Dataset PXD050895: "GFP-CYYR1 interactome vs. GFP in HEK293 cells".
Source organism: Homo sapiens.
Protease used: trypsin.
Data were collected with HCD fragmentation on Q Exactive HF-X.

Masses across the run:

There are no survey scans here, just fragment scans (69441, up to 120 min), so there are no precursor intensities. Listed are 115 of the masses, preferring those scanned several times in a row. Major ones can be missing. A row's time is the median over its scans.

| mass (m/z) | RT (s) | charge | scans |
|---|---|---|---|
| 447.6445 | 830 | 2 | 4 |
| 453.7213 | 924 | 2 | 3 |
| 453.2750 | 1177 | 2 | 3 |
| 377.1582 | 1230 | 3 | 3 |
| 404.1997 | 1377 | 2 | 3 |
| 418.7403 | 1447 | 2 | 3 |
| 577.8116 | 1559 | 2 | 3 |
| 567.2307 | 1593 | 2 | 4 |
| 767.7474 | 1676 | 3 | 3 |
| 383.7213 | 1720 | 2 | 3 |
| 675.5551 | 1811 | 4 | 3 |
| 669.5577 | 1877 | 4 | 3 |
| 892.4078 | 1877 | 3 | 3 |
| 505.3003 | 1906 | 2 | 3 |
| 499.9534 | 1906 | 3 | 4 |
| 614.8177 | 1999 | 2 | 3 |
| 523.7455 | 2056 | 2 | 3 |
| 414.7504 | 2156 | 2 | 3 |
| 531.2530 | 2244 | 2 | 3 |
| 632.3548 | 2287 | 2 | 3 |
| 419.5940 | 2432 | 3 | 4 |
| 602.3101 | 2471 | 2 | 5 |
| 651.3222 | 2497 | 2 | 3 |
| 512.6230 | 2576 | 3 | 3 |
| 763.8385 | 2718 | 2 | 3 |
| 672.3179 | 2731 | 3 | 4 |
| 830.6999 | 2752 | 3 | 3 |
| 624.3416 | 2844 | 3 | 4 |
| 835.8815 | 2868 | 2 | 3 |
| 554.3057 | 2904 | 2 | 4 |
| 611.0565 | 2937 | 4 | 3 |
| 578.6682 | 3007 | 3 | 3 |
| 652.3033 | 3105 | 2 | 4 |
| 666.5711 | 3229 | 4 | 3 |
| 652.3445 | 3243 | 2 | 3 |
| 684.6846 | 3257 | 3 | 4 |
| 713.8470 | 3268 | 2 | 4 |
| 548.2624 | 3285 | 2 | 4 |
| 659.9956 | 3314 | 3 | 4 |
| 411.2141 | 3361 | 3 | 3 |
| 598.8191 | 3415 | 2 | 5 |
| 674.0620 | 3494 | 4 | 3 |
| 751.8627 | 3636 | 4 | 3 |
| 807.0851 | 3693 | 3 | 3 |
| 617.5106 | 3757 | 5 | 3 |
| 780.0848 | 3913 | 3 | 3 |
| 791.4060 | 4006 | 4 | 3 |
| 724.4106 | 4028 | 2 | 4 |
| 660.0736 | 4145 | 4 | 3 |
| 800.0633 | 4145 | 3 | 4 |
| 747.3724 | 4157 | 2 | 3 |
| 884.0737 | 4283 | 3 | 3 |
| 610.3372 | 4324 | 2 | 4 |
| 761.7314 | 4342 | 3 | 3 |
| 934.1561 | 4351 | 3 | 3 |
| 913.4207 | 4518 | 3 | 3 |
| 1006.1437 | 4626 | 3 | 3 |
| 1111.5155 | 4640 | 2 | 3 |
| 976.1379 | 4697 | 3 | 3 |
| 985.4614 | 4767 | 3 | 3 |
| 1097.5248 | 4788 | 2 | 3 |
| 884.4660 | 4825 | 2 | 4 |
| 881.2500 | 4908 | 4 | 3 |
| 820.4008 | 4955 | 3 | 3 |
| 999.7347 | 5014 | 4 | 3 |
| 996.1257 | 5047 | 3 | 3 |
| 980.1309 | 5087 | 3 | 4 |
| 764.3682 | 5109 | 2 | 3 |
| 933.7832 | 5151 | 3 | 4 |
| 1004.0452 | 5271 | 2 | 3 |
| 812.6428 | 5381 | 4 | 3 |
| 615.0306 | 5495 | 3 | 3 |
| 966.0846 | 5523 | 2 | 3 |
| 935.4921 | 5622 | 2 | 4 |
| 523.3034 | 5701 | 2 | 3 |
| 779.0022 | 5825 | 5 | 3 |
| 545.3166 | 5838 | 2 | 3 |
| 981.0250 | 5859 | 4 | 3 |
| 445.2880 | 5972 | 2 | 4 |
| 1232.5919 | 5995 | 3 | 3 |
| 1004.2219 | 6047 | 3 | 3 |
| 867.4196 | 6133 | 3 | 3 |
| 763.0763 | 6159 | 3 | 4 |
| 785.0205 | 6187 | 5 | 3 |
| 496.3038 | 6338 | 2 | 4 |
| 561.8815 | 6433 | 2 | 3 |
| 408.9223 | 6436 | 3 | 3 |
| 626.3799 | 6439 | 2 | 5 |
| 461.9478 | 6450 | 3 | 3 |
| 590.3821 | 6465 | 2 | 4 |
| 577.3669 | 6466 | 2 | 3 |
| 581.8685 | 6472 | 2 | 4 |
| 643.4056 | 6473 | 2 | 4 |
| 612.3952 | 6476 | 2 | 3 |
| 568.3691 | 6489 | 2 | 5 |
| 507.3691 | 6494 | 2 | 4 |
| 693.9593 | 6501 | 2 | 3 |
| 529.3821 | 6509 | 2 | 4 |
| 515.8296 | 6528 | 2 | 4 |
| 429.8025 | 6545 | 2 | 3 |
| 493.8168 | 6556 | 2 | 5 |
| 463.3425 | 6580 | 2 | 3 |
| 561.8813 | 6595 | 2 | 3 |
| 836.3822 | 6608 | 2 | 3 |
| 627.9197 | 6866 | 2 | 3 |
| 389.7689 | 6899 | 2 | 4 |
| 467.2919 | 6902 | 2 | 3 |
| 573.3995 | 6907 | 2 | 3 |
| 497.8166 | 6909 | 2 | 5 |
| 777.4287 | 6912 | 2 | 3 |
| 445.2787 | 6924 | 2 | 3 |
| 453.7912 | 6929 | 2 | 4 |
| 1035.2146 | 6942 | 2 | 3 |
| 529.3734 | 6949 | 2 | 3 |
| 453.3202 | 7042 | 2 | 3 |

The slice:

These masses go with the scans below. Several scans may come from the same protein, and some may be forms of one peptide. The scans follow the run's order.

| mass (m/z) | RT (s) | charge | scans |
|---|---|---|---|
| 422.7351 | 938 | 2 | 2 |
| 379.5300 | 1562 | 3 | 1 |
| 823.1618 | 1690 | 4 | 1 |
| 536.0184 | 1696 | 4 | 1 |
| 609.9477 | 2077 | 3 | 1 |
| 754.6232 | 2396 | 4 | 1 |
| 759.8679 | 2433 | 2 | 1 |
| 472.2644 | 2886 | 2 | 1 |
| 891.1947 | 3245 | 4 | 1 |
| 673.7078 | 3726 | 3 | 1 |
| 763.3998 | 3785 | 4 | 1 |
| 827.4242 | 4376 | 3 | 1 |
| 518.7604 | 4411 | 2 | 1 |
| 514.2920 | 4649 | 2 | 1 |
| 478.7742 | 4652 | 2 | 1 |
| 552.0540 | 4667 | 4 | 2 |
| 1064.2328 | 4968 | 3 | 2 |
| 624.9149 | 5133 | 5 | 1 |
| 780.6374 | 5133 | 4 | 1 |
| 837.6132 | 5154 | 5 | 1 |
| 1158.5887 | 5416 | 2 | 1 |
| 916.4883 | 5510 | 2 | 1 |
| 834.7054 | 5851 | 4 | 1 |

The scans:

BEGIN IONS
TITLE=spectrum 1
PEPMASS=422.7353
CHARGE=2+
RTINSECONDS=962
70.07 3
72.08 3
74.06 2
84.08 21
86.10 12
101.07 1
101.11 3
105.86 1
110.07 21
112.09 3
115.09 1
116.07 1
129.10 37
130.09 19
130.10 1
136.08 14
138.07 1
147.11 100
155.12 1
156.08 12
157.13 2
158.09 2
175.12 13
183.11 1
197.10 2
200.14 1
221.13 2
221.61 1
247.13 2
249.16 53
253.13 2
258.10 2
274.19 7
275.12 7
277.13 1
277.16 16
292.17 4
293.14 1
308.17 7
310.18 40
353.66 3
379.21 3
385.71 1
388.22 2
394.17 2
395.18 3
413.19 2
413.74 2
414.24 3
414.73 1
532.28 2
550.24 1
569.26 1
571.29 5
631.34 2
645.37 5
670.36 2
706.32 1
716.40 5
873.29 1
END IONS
Ranked matches:
  GRVEEVR, probability 90%
Annotated peaks:
175.12 → y1 +R
274.19 → y2 +V
532.28 → y4 +EE
631.34 → y5 +V
571.29 → b5
670.36 → b6 +V
158.09 → y1-NH3
385.71 → y6-NH3²⁺
197.10 → b2-NH3
72.08 → immonium V
112.09 → immonium R-NH3

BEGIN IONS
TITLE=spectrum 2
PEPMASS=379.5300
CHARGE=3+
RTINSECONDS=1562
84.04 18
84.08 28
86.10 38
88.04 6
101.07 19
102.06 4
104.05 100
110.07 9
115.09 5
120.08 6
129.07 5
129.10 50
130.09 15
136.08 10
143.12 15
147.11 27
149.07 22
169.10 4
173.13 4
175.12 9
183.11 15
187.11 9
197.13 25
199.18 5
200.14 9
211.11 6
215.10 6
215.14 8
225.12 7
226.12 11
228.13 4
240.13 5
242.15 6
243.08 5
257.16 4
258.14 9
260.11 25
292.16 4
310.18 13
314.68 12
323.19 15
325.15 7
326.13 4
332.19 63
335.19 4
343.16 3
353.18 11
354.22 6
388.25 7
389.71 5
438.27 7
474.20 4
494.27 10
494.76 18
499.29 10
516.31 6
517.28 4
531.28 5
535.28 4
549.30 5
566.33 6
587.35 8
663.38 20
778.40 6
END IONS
Ranked matches:
  MQVDPQKYK, probability 99%
Annotated peaks:
147.11 → y1 +K
310.18 → y2 +Y
438.27 → y3 +K
566.33 → y4 +Q
663.38 → y5 +P
332.19 → y5²⁺
778.40 → y6 +D
389.71 → y6²⁺
260.11 → b2 +MQ
474.20 → b4 +VD
129.10 → y1-H2O
130.09 → y1-NH3
292.16 → y2-H2O
549.30 → y4-NH3
494.27 → y8-H2O²⁺
494.76 → y8-NH3²⁺
243.08 → b2-NH3
187.11 → internal VD-CO
200.14 → internal QV-CO
215.10 → internal VD
226.12 → internal PQ
228.13 → internal QV
257.16 → internal QK
343.16 → internal QVD
354.22 → internal PQK
517.28 → internal PQKY
84.04 → immonium Q-NH3
84.08 → immonium K-NH3
88.04 → immonium D
101.07 → immonium Q
104.05 → immonium M
136.08 → immonium Y

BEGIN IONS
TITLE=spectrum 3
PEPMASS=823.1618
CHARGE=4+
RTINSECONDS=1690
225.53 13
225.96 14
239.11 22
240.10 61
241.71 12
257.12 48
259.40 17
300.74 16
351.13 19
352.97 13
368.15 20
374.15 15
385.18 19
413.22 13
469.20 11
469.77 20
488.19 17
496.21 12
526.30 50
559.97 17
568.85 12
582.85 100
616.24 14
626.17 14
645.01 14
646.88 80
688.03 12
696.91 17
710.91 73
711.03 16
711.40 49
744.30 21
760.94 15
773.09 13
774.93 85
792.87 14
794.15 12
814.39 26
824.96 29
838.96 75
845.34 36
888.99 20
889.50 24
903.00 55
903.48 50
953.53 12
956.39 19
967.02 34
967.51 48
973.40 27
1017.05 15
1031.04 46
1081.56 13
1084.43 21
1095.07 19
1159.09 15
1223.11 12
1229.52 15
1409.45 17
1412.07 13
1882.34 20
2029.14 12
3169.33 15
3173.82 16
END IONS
Ranked matches:
  RRQQQQLLIQQQQQQQQQQTQQNHMS, probability 99%
Annotated peaks:
374.15 → y3 +HMS
488.19 → y4 +N
616.24 → y5 +Q
744.30 → y6 +Q
845.34 → y7 +T
973.40 → y8 +Q
1229.52 → y10 +QQ
413.22 → b6²⁺
469.77 → b7²⁺ +L
526.30 → b8²⁺ +L
582.85 → b9²⁺ +I
646.88 → b10²⁺ +Q
710.91 → b11²⁺ +Q
774.93 → b12²⁺ +Q
838.96 → b13²⁺ +Q
903.00 → b14²⁺ +Q
967.02 → b15²⁺ +Q
645.01 → b15³⁺
1031.04 → b16²⁺ +Q
1095.07 → b17²⁺ +Q
1159.09 → b18²⁺ +Q
773.09 → b18³⁺
956.39 → y8-NH3
1084.43 → y9-NH3
257.12 → internal QQ
385.18 → internal QQQ
967.51 → b15²⁺ iso1

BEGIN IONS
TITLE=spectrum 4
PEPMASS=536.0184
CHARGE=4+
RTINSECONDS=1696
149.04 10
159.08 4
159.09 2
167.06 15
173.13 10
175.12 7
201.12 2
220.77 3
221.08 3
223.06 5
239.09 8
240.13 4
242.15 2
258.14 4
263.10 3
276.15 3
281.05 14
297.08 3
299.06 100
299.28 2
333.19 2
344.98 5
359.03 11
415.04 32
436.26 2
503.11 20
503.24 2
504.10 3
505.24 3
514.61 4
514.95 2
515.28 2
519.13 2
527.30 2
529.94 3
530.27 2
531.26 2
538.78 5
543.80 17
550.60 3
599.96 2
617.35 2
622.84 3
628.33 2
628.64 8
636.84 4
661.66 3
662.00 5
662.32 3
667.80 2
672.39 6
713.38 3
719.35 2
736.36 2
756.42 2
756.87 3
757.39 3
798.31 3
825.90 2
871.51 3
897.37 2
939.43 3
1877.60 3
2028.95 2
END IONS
Ranked matches:
  GTVSFHSHSDHRFLGTVEK, probability 90%
Annotated peaks:
276.15 → y2 +EK
543.80 → y9²⁺
756.87 → y13²⁺
550.60 → y14³⁺ +H
628.64 → y16³⁺ +SF
661.66 → y17³⁺ +V
159.08 → b2 +GT
258.14 → b3 +V
515.28 → y5-H2O
240.13 → b3-H2O
662.00 → y17³⁺ iso1

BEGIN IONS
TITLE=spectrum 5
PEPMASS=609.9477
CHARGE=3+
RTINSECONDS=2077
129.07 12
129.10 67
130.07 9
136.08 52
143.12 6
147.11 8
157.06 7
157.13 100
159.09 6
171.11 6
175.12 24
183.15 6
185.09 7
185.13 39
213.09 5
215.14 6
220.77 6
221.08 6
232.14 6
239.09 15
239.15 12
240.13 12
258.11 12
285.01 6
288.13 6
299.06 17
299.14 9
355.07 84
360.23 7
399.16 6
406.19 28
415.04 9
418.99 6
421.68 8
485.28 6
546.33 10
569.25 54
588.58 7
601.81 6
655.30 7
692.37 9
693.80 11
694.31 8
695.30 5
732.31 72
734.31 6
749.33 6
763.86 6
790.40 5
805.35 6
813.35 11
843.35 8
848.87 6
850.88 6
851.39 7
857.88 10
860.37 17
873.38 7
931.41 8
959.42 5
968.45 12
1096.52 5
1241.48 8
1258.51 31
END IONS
Ranked matches:
  ALEQKPDDAQYYCQR, probability 99%
Annotated peaks:
175.12 → y1 +R
406.19 → y3 +CQ
569.25 → y4 +Y
732.31 → y5 +Y
860.37 → y6 +Q
931.41 → y7 +A
1258.51 → y10 +PDD
693.80 → y11²⁺ +K
185.13 → b2 +AL
1096.52 → b10
843.35 → y6-NH3
1241.48 → y10-NH3
749.33 → y12-NH3²⁺
813.35 → y13-H2O²⁺
157.13 → a2
185.09 → internal PD-CO
213.09 → internal PD
258.11 → internal EQ
136.08 → immonium Y

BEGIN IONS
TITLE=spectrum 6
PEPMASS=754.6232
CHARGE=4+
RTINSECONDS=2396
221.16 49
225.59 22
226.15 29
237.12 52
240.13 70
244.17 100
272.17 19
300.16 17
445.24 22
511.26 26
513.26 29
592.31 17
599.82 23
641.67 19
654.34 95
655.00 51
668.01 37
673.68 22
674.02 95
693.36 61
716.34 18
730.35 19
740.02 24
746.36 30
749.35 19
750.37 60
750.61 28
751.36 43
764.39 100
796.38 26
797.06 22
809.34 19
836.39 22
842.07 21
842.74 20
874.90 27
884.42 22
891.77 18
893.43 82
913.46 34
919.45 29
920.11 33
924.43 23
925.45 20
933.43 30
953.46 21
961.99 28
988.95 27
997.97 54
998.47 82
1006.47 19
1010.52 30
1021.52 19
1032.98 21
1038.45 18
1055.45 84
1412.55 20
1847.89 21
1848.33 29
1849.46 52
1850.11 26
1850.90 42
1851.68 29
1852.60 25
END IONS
Ranked matches:
  GTVSFHSHSDHRFLGTVEKEATFSNPK, probability 90%
Annotated peaks:
244.17 → y2 +PK
445.24 → y4 +SN
592.31 → y5 +F
693.36 → y6 +T
764.39 → y7 +A
893.43 → y8 +E
1021.52 → y9 +K
511.26 → y9²⁺
654.34 → y17³⁺
796.38 → y21³⁺
842.07 → y22³⁺ +H
920.11 → y24³⁺ +SF
716.34 → b7
1055.45 → b10 +HSD
997.97 → b18²⁺
751.36 → b20³⁺ +KE
226.15 → y2-H2O
240.13 → b3-H2O
874.90 → b16-H2O²⁺
1847.89 → b17-H2O
988.95 → b18-H2O²⁺
750.37 → p-NH3⁴⁺
998.47 → b18²⁺ iso1

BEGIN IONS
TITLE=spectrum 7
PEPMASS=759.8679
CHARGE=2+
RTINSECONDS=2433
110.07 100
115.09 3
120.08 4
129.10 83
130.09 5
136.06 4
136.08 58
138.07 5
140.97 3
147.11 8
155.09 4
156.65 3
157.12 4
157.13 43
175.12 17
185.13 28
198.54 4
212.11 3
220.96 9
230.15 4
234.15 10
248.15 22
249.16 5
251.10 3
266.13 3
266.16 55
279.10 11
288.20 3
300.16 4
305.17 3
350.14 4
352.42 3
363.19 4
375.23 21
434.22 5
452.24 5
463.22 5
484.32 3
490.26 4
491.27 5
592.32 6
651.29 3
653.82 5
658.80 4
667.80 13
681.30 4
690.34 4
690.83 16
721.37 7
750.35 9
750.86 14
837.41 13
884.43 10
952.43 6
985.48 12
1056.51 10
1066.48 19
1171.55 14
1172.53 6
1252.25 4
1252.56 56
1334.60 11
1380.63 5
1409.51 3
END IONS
Ranked matches:
  ALYDATYETKESK, probability 99%
Annotated peaks:
147.11 → y1 +K
234.15 → y2 +S
363.19 → y3 +E
491.27 → y4 +K
592.32 → y5 +T
721.37 → y6 +E
884.43 → y7 +Y
985.48 → y8 +T
1056.51 → y9 +A
1171.55 → y10 +D
1334.60 → y11 +Y
667.80 → y11²⁺
185.13 → b2 +AL
463.22 → b4 +YD
129.10 → y1-H2O
130.09 → y1-NH3
658.80 → y11-H2O²⁺
157.13 → a2
750.86 → p-H2O²⁺
350.14 → internal YDA
136.08 → immonium Y
Looks chimeric with: HKWNDFAEDSLR, 2+, precursor 759.36. Ions: y1 175.12, b2 266.16, y2 288.20, y3 375.23, b3 452.24, y4 490.26, b5 681.30, y6 690.34, y7 837.41, y8 952.43, y9 1066.48, y10 1252.56

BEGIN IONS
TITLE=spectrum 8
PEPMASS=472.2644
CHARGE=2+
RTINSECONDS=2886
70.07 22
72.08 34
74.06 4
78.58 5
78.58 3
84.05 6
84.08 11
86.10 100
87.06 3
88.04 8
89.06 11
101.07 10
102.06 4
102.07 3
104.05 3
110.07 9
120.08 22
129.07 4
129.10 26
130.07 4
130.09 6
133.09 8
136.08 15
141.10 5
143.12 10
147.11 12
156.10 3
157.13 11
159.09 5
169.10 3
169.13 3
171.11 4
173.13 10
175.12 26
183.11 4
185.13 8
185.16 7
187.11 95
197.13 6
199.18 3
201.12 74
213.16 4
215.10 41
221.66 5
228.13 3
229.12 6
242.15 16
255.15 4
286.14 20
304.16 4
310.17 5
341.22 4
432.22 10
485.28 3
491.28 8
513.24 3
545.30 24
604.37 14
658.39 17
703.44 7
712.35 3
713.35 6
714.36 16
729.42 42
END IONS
Ranked matches:
  DVALLQER, probability 85%
  DVAILQER, probability 15%
Leucine and isoleucine cannot be told apart here.
Annotated peaks (first sequence):
175.12 → y1 +R
304.16 → y2 +E
432.22 → y3 +Q
545.30 → y4 +L
658.39 → y5 +L
729.42 → y6 +A
215.10 → b2 +DV
286.14 → b3 +A
88.04 → a1
187.11 → a2
143.12 → internal VA-CO
157.13 → internal AL-CO
171.11 → internal VA
185.13 → internal AL
72.08 → immonium V
84.05 → immonium E-H2O
86.10 → immonium L/I
101.07 → immonium Q
102.06 → immonium E
Looks chimeric with: GALVLGSSLK, 2+, precursor 472.79. Ions: b2 129.07, y1 147.11, b3 242.15, b4 341.22, y5 491.28, y6 604.37

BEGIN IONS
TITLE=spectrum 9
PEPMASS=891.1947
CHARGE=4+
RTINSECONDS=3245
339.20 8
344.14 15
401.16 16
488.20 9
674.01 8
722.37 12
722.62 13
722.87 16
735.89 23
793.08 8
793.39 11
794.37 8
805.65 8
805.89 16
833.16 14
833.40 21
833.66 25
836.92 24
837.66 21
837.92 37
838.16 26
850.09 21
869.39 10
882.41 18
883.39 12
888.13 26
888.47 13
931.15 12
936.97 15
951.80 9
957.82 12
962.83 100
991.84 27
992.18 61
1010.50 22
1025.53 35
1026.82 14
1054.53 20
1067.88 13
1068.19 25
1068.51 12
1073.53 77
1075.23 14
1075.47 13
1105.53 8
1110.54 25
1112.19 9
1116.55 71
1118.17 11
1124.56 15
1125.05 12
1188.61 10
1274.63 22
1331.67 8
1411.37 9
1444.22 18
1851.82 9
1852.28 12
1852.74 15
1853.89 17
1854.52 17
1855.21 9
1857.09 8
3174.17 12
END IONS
Ranked matches:
  DVEGSTSPQIGDKVEFSISDKQRPGQQVATCVR, probability 90%
Annotated peaks:
735.89 → y13²⁺
836.92 → y15²⁺ +SD
936.97 → y17²⁺ +SI
1010.50 → y18²⁺ +F
674.01 → y18³⁺
1124.56 → y20²⁺ +VE
1188.61 → y21²⁺ +K
1274.63 → y23²⁺ +GD
850.09 → y23³⁺
962.83 → y26³⁺ +PQI
991.84 → y27³⁺ +S
1025.53 → y28³⁺ +T
1054.53 → y29³⁺ +S
1073.53 → y30³⁺ +G
1116.55 → y31³⁺ +E
837.66 → y31⁴⁺
344.14 → b3 +DVE
401.16 → b4 +G
488.20 → b5 +S
1110.54 → b21²⁺
883.39 → b9-H2O
339.20 → internal PQI
992.18 → y27³⁺ iso1

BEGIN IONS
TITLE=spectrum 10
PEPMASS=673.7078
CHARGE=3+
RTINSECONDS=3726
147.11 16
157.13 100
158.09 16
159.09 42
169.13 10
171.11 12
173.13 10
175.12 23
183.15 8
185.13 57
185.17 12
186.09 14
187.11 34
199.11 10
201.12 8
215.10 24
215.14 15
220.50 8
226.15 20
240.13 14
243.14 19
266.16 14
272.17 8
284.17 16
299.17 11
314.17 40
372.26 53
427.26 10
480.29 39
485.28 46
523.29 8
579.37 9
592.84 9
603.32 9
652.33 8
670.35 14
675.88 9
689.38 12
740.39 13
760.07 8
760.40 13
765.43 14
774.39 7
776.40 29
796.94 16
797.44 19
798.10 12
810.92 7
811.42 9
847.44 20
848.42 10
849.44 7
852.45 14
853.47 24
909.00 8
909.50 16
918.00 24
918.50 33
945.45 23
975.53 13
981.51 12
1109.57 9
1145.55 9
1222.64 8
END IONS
Ranked matches:
  AIELLEKLQESGEVPVHK, probability 99%
Annotated peaks:
147.11 → y1 +K
284.17 → y2 +H
480.29 → y4 +PV
579.37 → y5 +V
765.43 → y7 +GE
852.45 → y8 +S
981.51 → y9 +E
1109.57 → y10 +Q
1222.64 → y11 +L
675.88 → y12²⁺ +K
740.39 → y13²⁺ +E
796.94 → y14²⁺ +L
853.47 → y15²⁺ +L
918.00 → y16²⁺ +E
185.13 → b2 +AI
314.17 → b3 +E
427.26 → b4 +L
266.16 → y2-H2O
603.32 → y11-NH3²⁺
909.00 → y16-H2O²⁺
909.50 → y16-NH3²⁺
157.13 → a2
797.44 → y14²⁺ iso1
918.50 → y16²⁺ iso1

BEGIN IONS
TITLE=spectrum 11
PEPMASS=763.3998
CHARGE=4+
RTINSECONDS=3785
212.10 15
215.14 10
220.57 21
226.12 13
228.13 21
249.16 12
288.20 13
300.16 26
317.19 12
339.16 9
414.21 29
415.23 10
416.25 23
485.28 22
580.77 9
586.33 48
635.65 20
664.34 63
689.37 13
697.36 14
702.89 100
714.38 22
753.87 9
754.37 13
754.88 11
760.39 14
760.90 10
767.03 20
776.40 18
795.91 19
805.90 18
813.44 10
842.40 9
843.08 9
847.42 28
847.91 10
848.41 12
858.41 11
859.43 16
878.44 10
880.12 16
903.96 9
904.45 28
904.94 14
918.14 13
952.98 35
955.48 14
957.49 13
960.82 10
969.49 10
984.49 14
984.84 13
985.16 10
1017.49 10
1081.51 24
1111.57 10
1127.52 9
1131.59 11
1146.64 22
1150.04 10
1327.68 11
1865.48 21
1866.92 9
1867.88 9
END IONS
Ranked matches:
  VAELLLLHGAEPNCADPATLTRPVHDAAR, probability 90%
Annotated peaks:
317.19 → y3 +AAR
702.89 → y13²⁺
760.39 → y14²⁺ +D
795.91 → y15²⁺ +A
847.42 → y16²⁺ +C
904.45 → y17²⁺ +N
952.98 → y18²⁺ +P
635.65 → y18³⁺
1017.49 → y19²⁺ +E
1081.51 → y21²⁺ +GA
1150.04 → y22²⁺ +H
767.03 → y22³⁺
880.12 → y25³⁺ +LLL
960.82 → y27³⁺ +EL
300.16 → b3 +VAE
1146.64 → b11
414.21 → y4-H2O

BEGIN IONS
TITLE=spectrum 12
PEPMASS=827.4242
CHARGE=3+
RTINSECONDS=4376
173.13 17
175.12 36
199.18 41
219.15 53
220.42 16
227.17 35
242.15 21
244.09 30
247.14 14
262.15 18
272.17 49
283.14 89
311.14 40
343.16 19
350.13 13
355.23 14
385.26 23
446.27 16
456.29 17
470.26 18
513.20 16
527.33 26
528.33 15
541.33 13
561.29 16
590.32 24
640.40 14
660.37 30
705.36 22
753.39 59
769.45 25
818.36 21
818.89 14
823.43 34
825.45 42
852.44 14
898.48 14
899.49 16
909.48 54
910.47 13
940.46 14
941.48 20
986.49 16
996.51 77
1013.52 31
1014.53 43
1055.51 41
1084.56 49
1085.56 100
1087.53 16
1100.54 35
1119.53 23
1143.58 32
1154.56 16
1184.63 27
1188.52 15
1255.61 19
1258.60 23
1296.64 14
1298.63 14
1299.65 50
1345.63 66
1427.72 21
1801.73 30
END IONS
Ranked matches:
  EGKEILVGDVGQTVDDPYATFVK, probability 90%
Annotated peaks:
825.45 → y7
940.46 → y8 +D
1055.51 → y9 +D
1154.56 → y10 +V
1255.61 → y11 +T
769.45 → b7
941.48 → b9 +GD
818.89 → y15-H2O²⁺

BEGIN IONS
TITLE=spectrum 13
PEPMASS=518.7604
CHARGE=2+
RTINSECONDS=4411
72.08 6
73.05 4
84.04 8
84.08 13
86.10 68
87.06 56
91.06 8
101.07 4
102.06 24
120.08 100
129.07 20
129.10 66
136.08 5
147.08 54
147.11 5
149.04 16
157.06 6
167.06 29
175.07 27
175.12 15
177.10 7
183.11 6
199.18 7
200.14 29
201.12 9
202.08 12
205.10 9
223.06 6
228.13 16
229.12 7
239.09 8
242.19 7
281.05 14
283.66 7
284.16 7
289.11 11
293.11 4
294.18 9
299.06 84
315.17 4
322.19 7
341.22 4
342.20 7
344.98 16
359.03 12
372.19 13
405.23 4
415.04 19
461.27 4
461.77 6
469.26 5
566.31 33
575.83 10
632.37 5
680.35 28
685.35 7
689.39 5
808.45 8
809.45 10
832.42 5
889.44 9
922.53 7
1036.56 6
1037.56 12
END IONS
Ranked matches:
  FGFYEVFK, probability 99%
Annotated peaks:
147.11 → y1 +K
294.18 → y2 +F
685.35 → y5 +YEV
832.42 → y6 +F
889.44 → y7 +G
205.10 → b2 +FG
129.10 → y1-H2O
177.10 → a2
72.08 → immonium V
84.04 → immonium E-H2O
84.08 → immonium K-NH3
102.06 → immonium E
120.08 → immonium F
136.08 → immonium Y
Looks chimeric with: SSNLLDLKNPFFR, 3+, precursor 517.62. Ions: b2 175.07, y1 175.12, b3 289.11, y2 322.19, y3 469.26, y4 566.31, y5 680.35, y6 808.45, y8 1036.56

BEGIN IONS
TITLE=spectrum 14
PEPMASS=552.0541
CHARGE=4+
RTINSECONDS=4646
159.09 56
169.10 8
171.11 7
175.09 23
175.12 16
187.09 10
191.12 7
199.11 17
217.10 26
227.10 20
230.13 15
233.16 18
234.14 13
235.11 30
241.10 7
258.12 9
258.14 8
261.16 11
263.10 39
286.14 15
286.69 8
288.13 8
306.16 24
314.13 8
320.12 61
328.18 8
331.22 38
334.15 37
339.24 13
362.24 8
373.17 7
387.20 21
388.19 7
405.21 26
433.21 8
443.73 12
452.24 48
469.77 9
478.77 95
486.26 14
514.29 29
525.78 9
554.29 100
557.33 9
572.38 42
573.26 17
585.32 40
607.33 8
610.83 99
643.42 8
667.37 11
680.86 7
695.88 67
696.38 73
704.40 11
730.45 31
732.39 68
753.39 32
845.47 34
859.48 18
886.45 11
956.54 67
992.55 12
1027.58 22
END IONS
Ranked matches:
  KEDLVFIFWAPESAPLKSK, probability 99%
Annotated peaks:
234.14 → y2 +SK
362.24 → y3 +K
572.38 → y5 +PL
286.69 → y5²⁺
643.42 → y6 +A
730.45 → y7 +S
859.48 → y8 +E
956.54 → y9 +P
478.77 → y9²⁺
1027.58 → y10 +A
514.29 → y10²⁺
607.33 → y11²⁺ +W
680.86 → y12²⁺ +F
258.14 → b2 +KE
373.17 → b3 +D
187.09 → b3²⁺
486.26 → b4 +L
585.32 → b5 +V
732.39 → b6 +F
845.47 → b7 +I
992.55 → b8 +F
469.77 → y9-H2O²⁺
557.33 → a5
704.40 → a6
314.13 → internal PES
328.18 → internal DLV
339.24 → internal PLK
159.09 → immonium W

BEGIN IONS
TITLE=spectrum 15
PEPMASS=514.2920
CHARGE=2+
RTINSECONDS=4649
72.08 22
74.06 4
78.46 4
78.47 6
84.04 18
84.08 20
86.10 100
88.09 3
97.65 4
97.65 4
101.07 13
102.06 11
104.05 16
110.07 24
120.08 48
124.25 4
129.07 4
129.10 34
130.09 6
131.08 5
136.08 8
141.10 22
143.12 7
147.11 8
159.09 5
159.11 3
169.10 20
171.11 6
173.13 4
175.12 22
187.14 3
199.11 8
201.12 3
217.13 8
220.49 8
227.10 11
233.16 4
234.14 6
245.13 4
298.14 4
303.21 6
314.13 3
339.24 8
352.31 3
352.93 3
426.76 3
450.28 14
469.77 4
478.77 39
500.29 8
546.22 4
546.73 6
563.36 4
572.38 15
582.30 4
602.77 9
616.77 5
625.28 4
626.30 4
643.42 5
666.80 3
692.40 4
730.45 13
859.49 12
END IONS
Relative to scan 14, the neutral mass is about 1177.62 Da lighter. Recurring here: that scan's y2, y5, y6, y7, y8 and y9²⁺.
Ranked matches:
  APESAPLKSK, probability 99%
Annotated peaks:
147.11 → y1 +K
234.14 → y2 +S
572.38 → y5 +PLK
643.42 → y6 +A
730.45 → y7 +S
859.49 → y8 +E
478.77 → y9²⁺ +P
169.10 → b2 +AP
298.14 → b3 +E
129.10 → y1-H2O
130.09 → y1-NH3
469.77 → y9-H2O²⁺
141.10 → a2
314.13 → internal PES
339.24 → internal PLK
84.04 → immonium E-H2O
84.08 → immonium K-NH3
86.10 → immonium L/I
102.06 → immonium E

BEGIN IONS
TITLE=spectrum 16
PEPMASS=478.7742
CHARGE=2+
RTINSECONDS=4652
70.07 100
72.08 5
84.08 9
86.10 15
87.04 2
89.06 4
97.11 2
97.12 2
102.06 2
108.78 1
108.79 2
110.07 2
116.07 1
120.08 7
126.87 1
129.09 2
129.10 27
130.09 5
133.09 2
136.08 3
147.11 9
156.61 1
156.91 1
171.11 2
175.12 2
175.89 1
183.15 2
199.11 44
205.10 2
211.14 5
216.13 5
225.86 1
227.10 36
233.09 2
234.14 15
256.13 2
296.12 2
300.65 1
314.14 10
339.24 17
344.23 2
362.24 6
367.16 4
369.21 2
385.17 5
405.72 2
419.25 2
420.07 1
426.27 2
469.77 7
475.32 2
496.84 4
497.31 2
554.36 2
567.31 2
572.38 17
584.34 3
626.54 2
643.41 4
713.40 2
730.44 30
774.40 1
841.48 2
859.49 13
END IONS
Relative to scan 15, the neutral mass is about 71.04 Da lighter. Shared peaks include scan 15's y1, y2, y5, y6, y7 and y8. Shifted by that mass: scan 15's b3 to 227.10 (b2 here).
Ranked matches:
  PESAPLKSK, probability 99%
Annotated peaks:
147.11 → y1 +K
234.14 → y2 +S
362.24 → y3 +K
475.32 → y4 +L
572.38 → y5 +P
643.41 → y6 +A
730.44 → y7 +S
859.49 → y8 +E
227.10 → b2 +PE
314.14 → b3 +S
385.17 → b4 +A
405.72 → b8²⁺
129.10 → y1-H2O
130.09 → y1-NH3
216.13 → y2-H2O
344.23 → y3-H2O
554.36 → y5-H2O
841.48 → y8-H2O
296.12 → b3-H2O
367.16 → b4-H2O
199.11 → a2
469.77 → p-H2O²⁺
183.15 → internal PL-CO
211.14 → internal PL
256.13 → internal SAP
339.24 → internal PLK
369.21 → internal SAPL
426.27 → internal PLKS
70.07 → immonium P
84.08 → immonium K-NH3
86.10 → immonium L/I
102.06 → immonium E

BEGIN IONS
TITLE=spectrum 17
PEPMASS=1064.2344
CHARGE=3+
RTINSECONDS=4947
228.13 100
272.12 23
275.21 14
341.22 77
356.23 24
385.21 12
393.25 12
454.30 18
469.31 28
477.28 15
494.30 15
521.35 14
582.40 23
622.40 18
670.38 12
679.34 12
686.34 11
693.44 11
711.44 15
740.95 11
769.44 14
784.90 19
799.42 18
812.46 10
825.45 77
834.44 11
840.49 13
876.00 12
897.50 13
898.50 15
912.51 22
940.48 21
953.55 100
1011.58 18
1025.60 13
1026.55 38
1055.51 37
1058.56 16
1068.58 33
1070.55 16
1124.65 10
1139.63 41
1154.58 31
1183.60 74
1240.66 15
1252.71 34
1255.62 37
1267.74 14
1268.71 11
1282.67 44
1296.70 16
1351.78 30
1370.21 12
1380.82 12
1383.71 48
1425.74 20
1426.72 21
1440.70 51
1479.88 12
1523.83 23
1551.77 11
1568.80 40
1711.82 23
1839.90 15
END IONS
Ranked matches: unassigned

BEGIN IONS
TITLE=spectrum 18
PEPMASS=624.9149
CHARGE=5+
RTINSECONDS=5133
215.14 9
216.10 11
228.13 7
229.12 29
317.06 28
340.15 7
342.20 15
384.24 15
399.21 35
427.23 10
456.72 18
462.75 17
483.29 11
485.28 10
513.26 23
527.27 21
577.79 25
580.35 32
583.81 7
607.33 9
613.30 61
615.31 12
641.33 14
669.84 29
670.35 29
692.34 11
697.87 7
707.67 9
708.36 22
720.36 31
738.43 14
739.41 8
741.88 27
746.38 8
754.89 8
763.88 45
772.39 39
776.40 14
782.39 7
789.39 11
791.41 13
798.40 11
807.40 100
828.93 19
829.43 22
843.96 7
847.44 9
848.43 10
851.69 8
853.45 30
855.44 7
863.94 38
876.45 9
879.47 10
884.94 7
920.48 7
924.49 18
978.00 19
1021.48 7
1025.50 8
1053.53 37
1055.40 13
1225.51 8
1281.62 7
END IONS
Ranked matches:
  SLFNRMDFEDLGLVVDWDHHLPPPAAK as its M+1 isotope, probability 60%
Annotated peaks:
483.29 → y5
580.35 → y6 +P
692.34 → y12²⁺
741.88 → y13²⁺ +V
791.41 → y14²⁺ +V
924.49 → y17-NH3²⁺

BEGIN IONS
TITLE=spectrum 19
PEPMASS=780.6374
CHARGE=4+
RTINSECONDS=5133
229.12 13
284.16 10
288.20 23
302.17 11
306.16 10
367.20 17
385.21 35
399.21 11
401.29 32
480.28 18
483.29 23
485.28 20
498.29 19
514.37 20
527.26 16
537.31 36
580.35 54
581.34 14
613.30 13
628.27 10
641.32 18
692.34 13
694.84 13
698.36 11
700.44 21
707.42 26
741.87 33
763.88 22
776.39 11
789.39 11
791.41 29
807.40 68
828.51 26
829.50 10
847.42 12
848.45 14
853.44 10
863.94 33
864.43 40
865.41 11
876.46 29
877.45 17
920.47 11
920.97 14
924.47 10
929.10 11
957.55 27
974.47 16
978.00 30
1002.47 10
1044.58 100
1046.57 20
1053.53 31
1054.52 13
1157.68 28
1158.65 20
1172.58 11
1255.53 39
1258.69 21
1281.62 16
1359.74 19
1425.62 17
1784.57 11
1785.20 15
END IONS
Ranked matches:
  SLFNRMDFEDLGLVVDWDHHLPPPAAK, probability 90%
Annotated peaks:
483.29 → y5
580.35 → y6 +P
692.34 → y12²⁺
741.87 → y13²⁺ +V
791.41 → y14²⁺ +V
876.46 → y16²⁺ +GL
1255.53 → b10
628.27 → b10²⁺
1425.62 → b12 +LG
847.42 → b21³⁺
776.39 → p-NH3⁴⁺

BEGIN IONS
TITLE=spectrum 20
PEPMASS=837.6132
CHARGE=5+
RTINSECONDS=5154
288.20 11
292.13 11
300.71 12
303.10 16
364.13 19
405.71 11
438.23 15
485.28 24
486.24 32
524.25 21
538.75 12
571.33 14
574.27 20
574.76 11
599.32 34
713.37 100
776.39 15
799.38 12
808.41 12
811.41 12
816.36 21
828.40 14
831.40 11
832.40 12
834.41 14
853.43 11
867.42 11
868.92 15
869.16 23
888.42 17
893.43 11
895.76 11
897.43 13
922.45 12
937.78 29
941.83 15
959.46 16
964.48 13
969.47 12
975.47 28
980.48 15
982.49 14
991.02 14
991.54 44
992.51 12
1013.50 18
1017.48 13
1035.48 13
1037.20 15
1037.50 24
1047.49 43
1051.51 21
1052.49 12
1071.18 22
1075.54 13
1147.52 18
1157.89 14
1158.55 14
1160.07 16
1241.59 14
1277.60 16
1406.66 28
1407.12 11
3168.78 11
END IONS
Ranked matches:
  RNGTGINPYCALIEEAYGLDKIEFLQSHENQEIYQK, probability 90%
Annotated peaks:
438.23 → y3 +YQK
808.41 → y6 +QEI
922.45 → y7 +N
1051.51 → y8 +E
832.40 → y13²⁺
1160.07 → y19²⁺
1241.59 → y20²⁺ +Y
937.78 → y23³⁺ +EEA
975.47 → y24³⁺ +I
1071.18 → y27³⁺ +CAL
1157.89 → y29³⁺ +PY
486.24 → b5
599.32 → b6 +I
713.37 → b7 +N
405.71 → b8²⁺ +P
538.75 → b10²⁺ +YC
1147.52 → b11 +A
574.27 → b11²⁺
888.42 → y14-NH3²⁺
292.13 → internal AYG
364.13 → internal PYC

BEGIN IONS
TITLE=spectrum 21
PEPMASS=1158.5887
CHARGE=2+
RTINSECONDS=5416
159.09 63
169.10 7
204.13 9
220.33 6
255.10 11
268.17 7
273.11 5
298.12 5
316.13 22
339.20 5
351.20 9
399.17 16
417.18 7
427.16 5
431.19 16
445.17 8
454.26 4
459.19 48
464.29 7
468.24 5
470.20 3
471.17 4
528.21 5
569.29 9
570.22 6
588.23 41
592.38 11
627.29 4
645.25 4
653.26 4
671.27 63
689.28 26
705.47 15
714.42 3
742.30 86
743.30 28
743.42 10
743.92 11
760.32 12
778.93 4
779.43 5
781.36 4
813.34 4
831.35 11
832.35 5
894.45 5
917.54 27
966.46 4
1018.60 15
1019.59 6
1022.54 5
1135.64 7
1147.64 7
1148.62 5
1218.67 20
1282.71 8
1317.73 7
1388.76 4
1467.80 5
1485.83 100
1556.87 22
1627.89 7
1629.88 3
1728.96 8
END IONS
Ranked matches:
  [Acetyl]-TEWETAAPAVAETPDIKLFGK, probability 99%
Annotated peaks:
204.13 → y2 +GK
351.20 → y3 +F
464.29 → y4 +L
592.38 → y5 +K
705.47 → y6 +I
917.54 → y8 +PD
1018.60 → y9 +T
1147.64 → y10 +E
1218.67 → y11 +A
1317.73 → y12 +V
1485.83 → y14 +PA
743.42 → y14²⁺
1556.87 → y15 +A
778.93 → y15²⁺
1627.89 → y16 +A
1728.96 → y17 +T
1022.54 → y19²⁺ +WE
273.11 → b2 +[Acetyl]-TE
459.19 → b3 +W
588.23 → b4 +E
689.28 → b5 +T
760.32 → b6 +A
831.35 → b7 +A
255.10 → b2-H2O
570.22 → b4-H2O
671.27 → b5-H2O
742.30 → b6-H2O
813.34 → b7-H2O
431.19 → a3
169.10 → internal AP
268.17 → internal PAV
298.12 → internal EW-H2O
316.13 → internal EW
339.20 → internal APAV
399.17 → internal WET-H2O
417.18 → internal WET
427.16 → internal EWE-H2O
445.17 → internal EWE
454.26 → internal PDIK
468.24 → internal PAVAE
569.29 → internal PAVAET
714.42 → internal PDIKLF
159.09 → immonium W
743.92 → y14²⁺ iso1
779.43 → y15²⁺ iso1

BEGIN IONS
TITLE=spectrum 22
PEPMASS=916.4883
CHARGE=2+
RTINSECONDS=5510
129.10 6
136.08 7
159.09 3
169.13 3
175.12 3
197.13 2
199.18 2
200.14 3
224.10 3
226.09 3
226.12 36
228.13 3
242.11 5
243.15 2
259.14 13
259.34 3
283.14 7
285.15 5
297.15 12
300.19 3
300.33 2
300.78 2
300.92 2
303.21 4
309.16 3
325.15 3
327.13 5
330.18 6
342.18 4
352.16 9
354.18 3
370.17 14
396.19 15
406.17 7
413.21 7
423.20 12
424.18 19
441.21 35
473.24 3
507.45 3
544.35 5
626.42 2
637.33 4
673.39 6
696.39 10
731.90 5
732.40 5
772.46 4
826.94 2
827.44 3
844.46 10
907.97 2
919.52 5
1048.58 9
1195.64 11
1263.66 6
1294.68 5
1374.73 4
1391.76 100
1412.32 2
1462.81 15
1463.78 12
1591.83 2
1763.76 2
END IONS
Ranked matches:
  KSLELNPNNSTAM[Oxidation]LRK, probability 60%
Annotated peaks:
303.21 → y2 +RK
1374.73 → y12
129.10 → y1-H2O
907.97 → p-NH3²⁺

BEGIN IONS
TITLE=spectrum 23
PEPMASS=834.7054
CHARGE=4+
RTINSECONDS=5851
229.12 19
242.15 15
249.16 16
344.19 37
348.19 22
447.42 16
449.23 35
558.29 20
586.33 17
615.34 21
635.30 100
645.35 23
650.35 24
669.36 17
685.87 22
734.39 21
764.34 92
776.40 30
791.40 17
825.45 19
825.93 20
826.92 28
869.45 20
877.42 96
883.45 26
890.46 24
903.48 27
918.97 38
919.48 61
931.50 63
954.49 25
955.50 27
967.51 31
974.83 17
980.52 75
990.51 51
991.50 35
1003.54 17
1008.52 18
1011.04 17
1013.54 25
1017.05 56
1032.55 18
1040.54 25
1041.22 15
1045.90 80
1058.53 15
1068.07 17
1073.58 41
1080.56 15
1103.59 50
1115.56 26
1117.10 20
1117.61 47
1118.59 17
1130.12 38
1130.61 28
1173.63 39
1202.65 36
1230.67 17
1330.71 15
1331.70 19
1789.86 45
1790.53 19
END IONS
Ranked matches:
  SLPVFPFREELLAAIANHQVLIIEGETGSGK, probability 99%
Annotated peaks:
348.19 → y4
449.23 → y5 +T
635.30 → y7 +GE
764.34 → y8 +E
877.42 → y9 +I
990.51 → y10 +I
1103.59 → y11 +L
1202.65 → y12 +V
1330.71 → y13 +Q
734.39 → y14²⁺ +H
791.40 → y15²⁺ +N
826.92 → y16²⁺ +A
918.97 → y18²⁺ +AI
954.49 → y19²⁺ +A
1011.04 → y20²⁺ +L
931.50 → y26³⁺
980.52 → y27³⁺ +F
1013.54 → y28³⁺ +V
1045.90 → y29³⁺ +P
1073.58 → b9
1003.54 → b18²⁺
669.36 → b18³⁺
1117.10 → b20²⁺ +QV
1173.63 → b21²⁺ +L
344.19 → internal PVF
1117.61 → b20²⁺ iso1

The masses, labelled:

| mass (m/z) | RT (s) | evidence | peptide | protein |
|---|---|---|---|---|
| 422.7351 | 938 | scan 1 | GRVEEVR | CDKN2A |
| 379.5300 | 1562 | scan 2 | MQVDPQKYK | SLC25A3 |
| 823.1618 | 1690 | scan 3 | RRQQQQLLIQQQQQQQQQQTQQNHMS | LIN7A |
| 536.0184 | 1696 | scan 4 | GTVSFHSHSDHRFLGTVEK | CSDE1 |
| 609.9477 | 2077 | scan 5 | ALEQKPDDAQYYCQR | SUGT1 |
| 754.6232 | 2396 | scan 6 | GTVSFHSHSDHRFLGTVEKEATFSNPK | CSDE1 |
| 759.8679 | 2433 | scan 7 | ALYDATYETKESK | CFL1 (or a close relative) |
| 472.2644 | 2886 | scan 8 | DVALLQER | MAGED1 (or a close relative) |
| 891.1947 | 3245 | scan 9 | DVEGSTSPQIGDKVEFSISDKQRPGQQVATCVR | CSDE1 |
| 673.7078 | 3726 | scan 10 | AIELLEKLQESGEVPVHK | LIN7A |
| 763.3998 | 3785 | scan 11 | VAELLLLHGAEPNCADPATLTRPVHDAAR | CDKN2A (or a close relative) |
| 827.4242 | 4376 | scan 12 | EGKEILVGDVGQTVDDPYATFVK | CFL1 |
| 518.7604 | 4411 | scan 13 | FGFYEVFK | SLC25A3 |
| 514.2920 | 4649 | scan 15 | APESAPLKSK | CFL1 (or a close relative) |
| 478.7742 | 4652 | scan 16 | PESAPLKSK | CFL1 (or a close relative) |
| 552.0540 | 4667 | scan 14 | KEDLVFIFWAPESAPLKSK | CFL1 (or a close relative) |
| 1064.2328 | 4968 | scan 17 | unlabelled | - |
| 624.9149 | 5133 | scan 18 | SLFNRMDFEDLGLVVDWDHHLPPPAAK as its M+1 isotope (uncertain) | RNF181, if the peptide is right |
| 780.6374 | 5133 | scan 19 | SLFNRMDFEDLGLVVDWDHHLPPPAAK | RNF181 |
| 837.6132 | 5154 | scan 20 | RNGTGINPYCALIEEAYGLDKIEFLQSHENQEIYQK | KPNA1 |
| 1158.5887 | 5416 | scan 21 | [Acetyl]-TEWETAAPAVAETPDIKLFGK | RPS5 |
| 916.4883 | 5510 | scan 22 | KSLELNPNNSTAM[Oxidation]LRK (uncertain) | SUGT1, if the peptide is right |
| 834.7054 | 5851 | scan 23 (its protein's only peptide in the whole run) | SLPVFPFREELLAAIANHQVLIIEGETGSGK | DHX16 (rests on one peptide) |

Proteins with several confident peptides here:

- Scans 1 and 11: 2 peptides of Cyclin-dependent kinase inhibitor 2A (CDKN2A, P42771). These scans cover residues 23-29 and 59-87 of its 156 residues. 1 of the peptides could also come from a close relative.
- Scans 2 and 13: 2 peptides of Solute carrier family 25 member 3 (SLC25A3, Q00325). These scans cover residues 93-101 and 138-145 of its 362 residues.
- Scans 3 and 10: 2 peptides of Protein lin-7 homolog A (LIN7A, O14910). These scans cover residues 32-49 and 208-233 of its 233 residues.
- Scans 4, 6 and 9: 3 peptides of Cold shock domain-containing protein E1 (CSDE1, O75534). These scans cover residues 416-442 and 476-508 of its 798 residues.
- Scans 7, 12, 14, 15 and 16: 5 peptides of Cofilin-1 (CFL1, P23528). These scans cover residues 51-73 and 83-114 of its 166 residues. 4 of the peptides could also come from a close relative.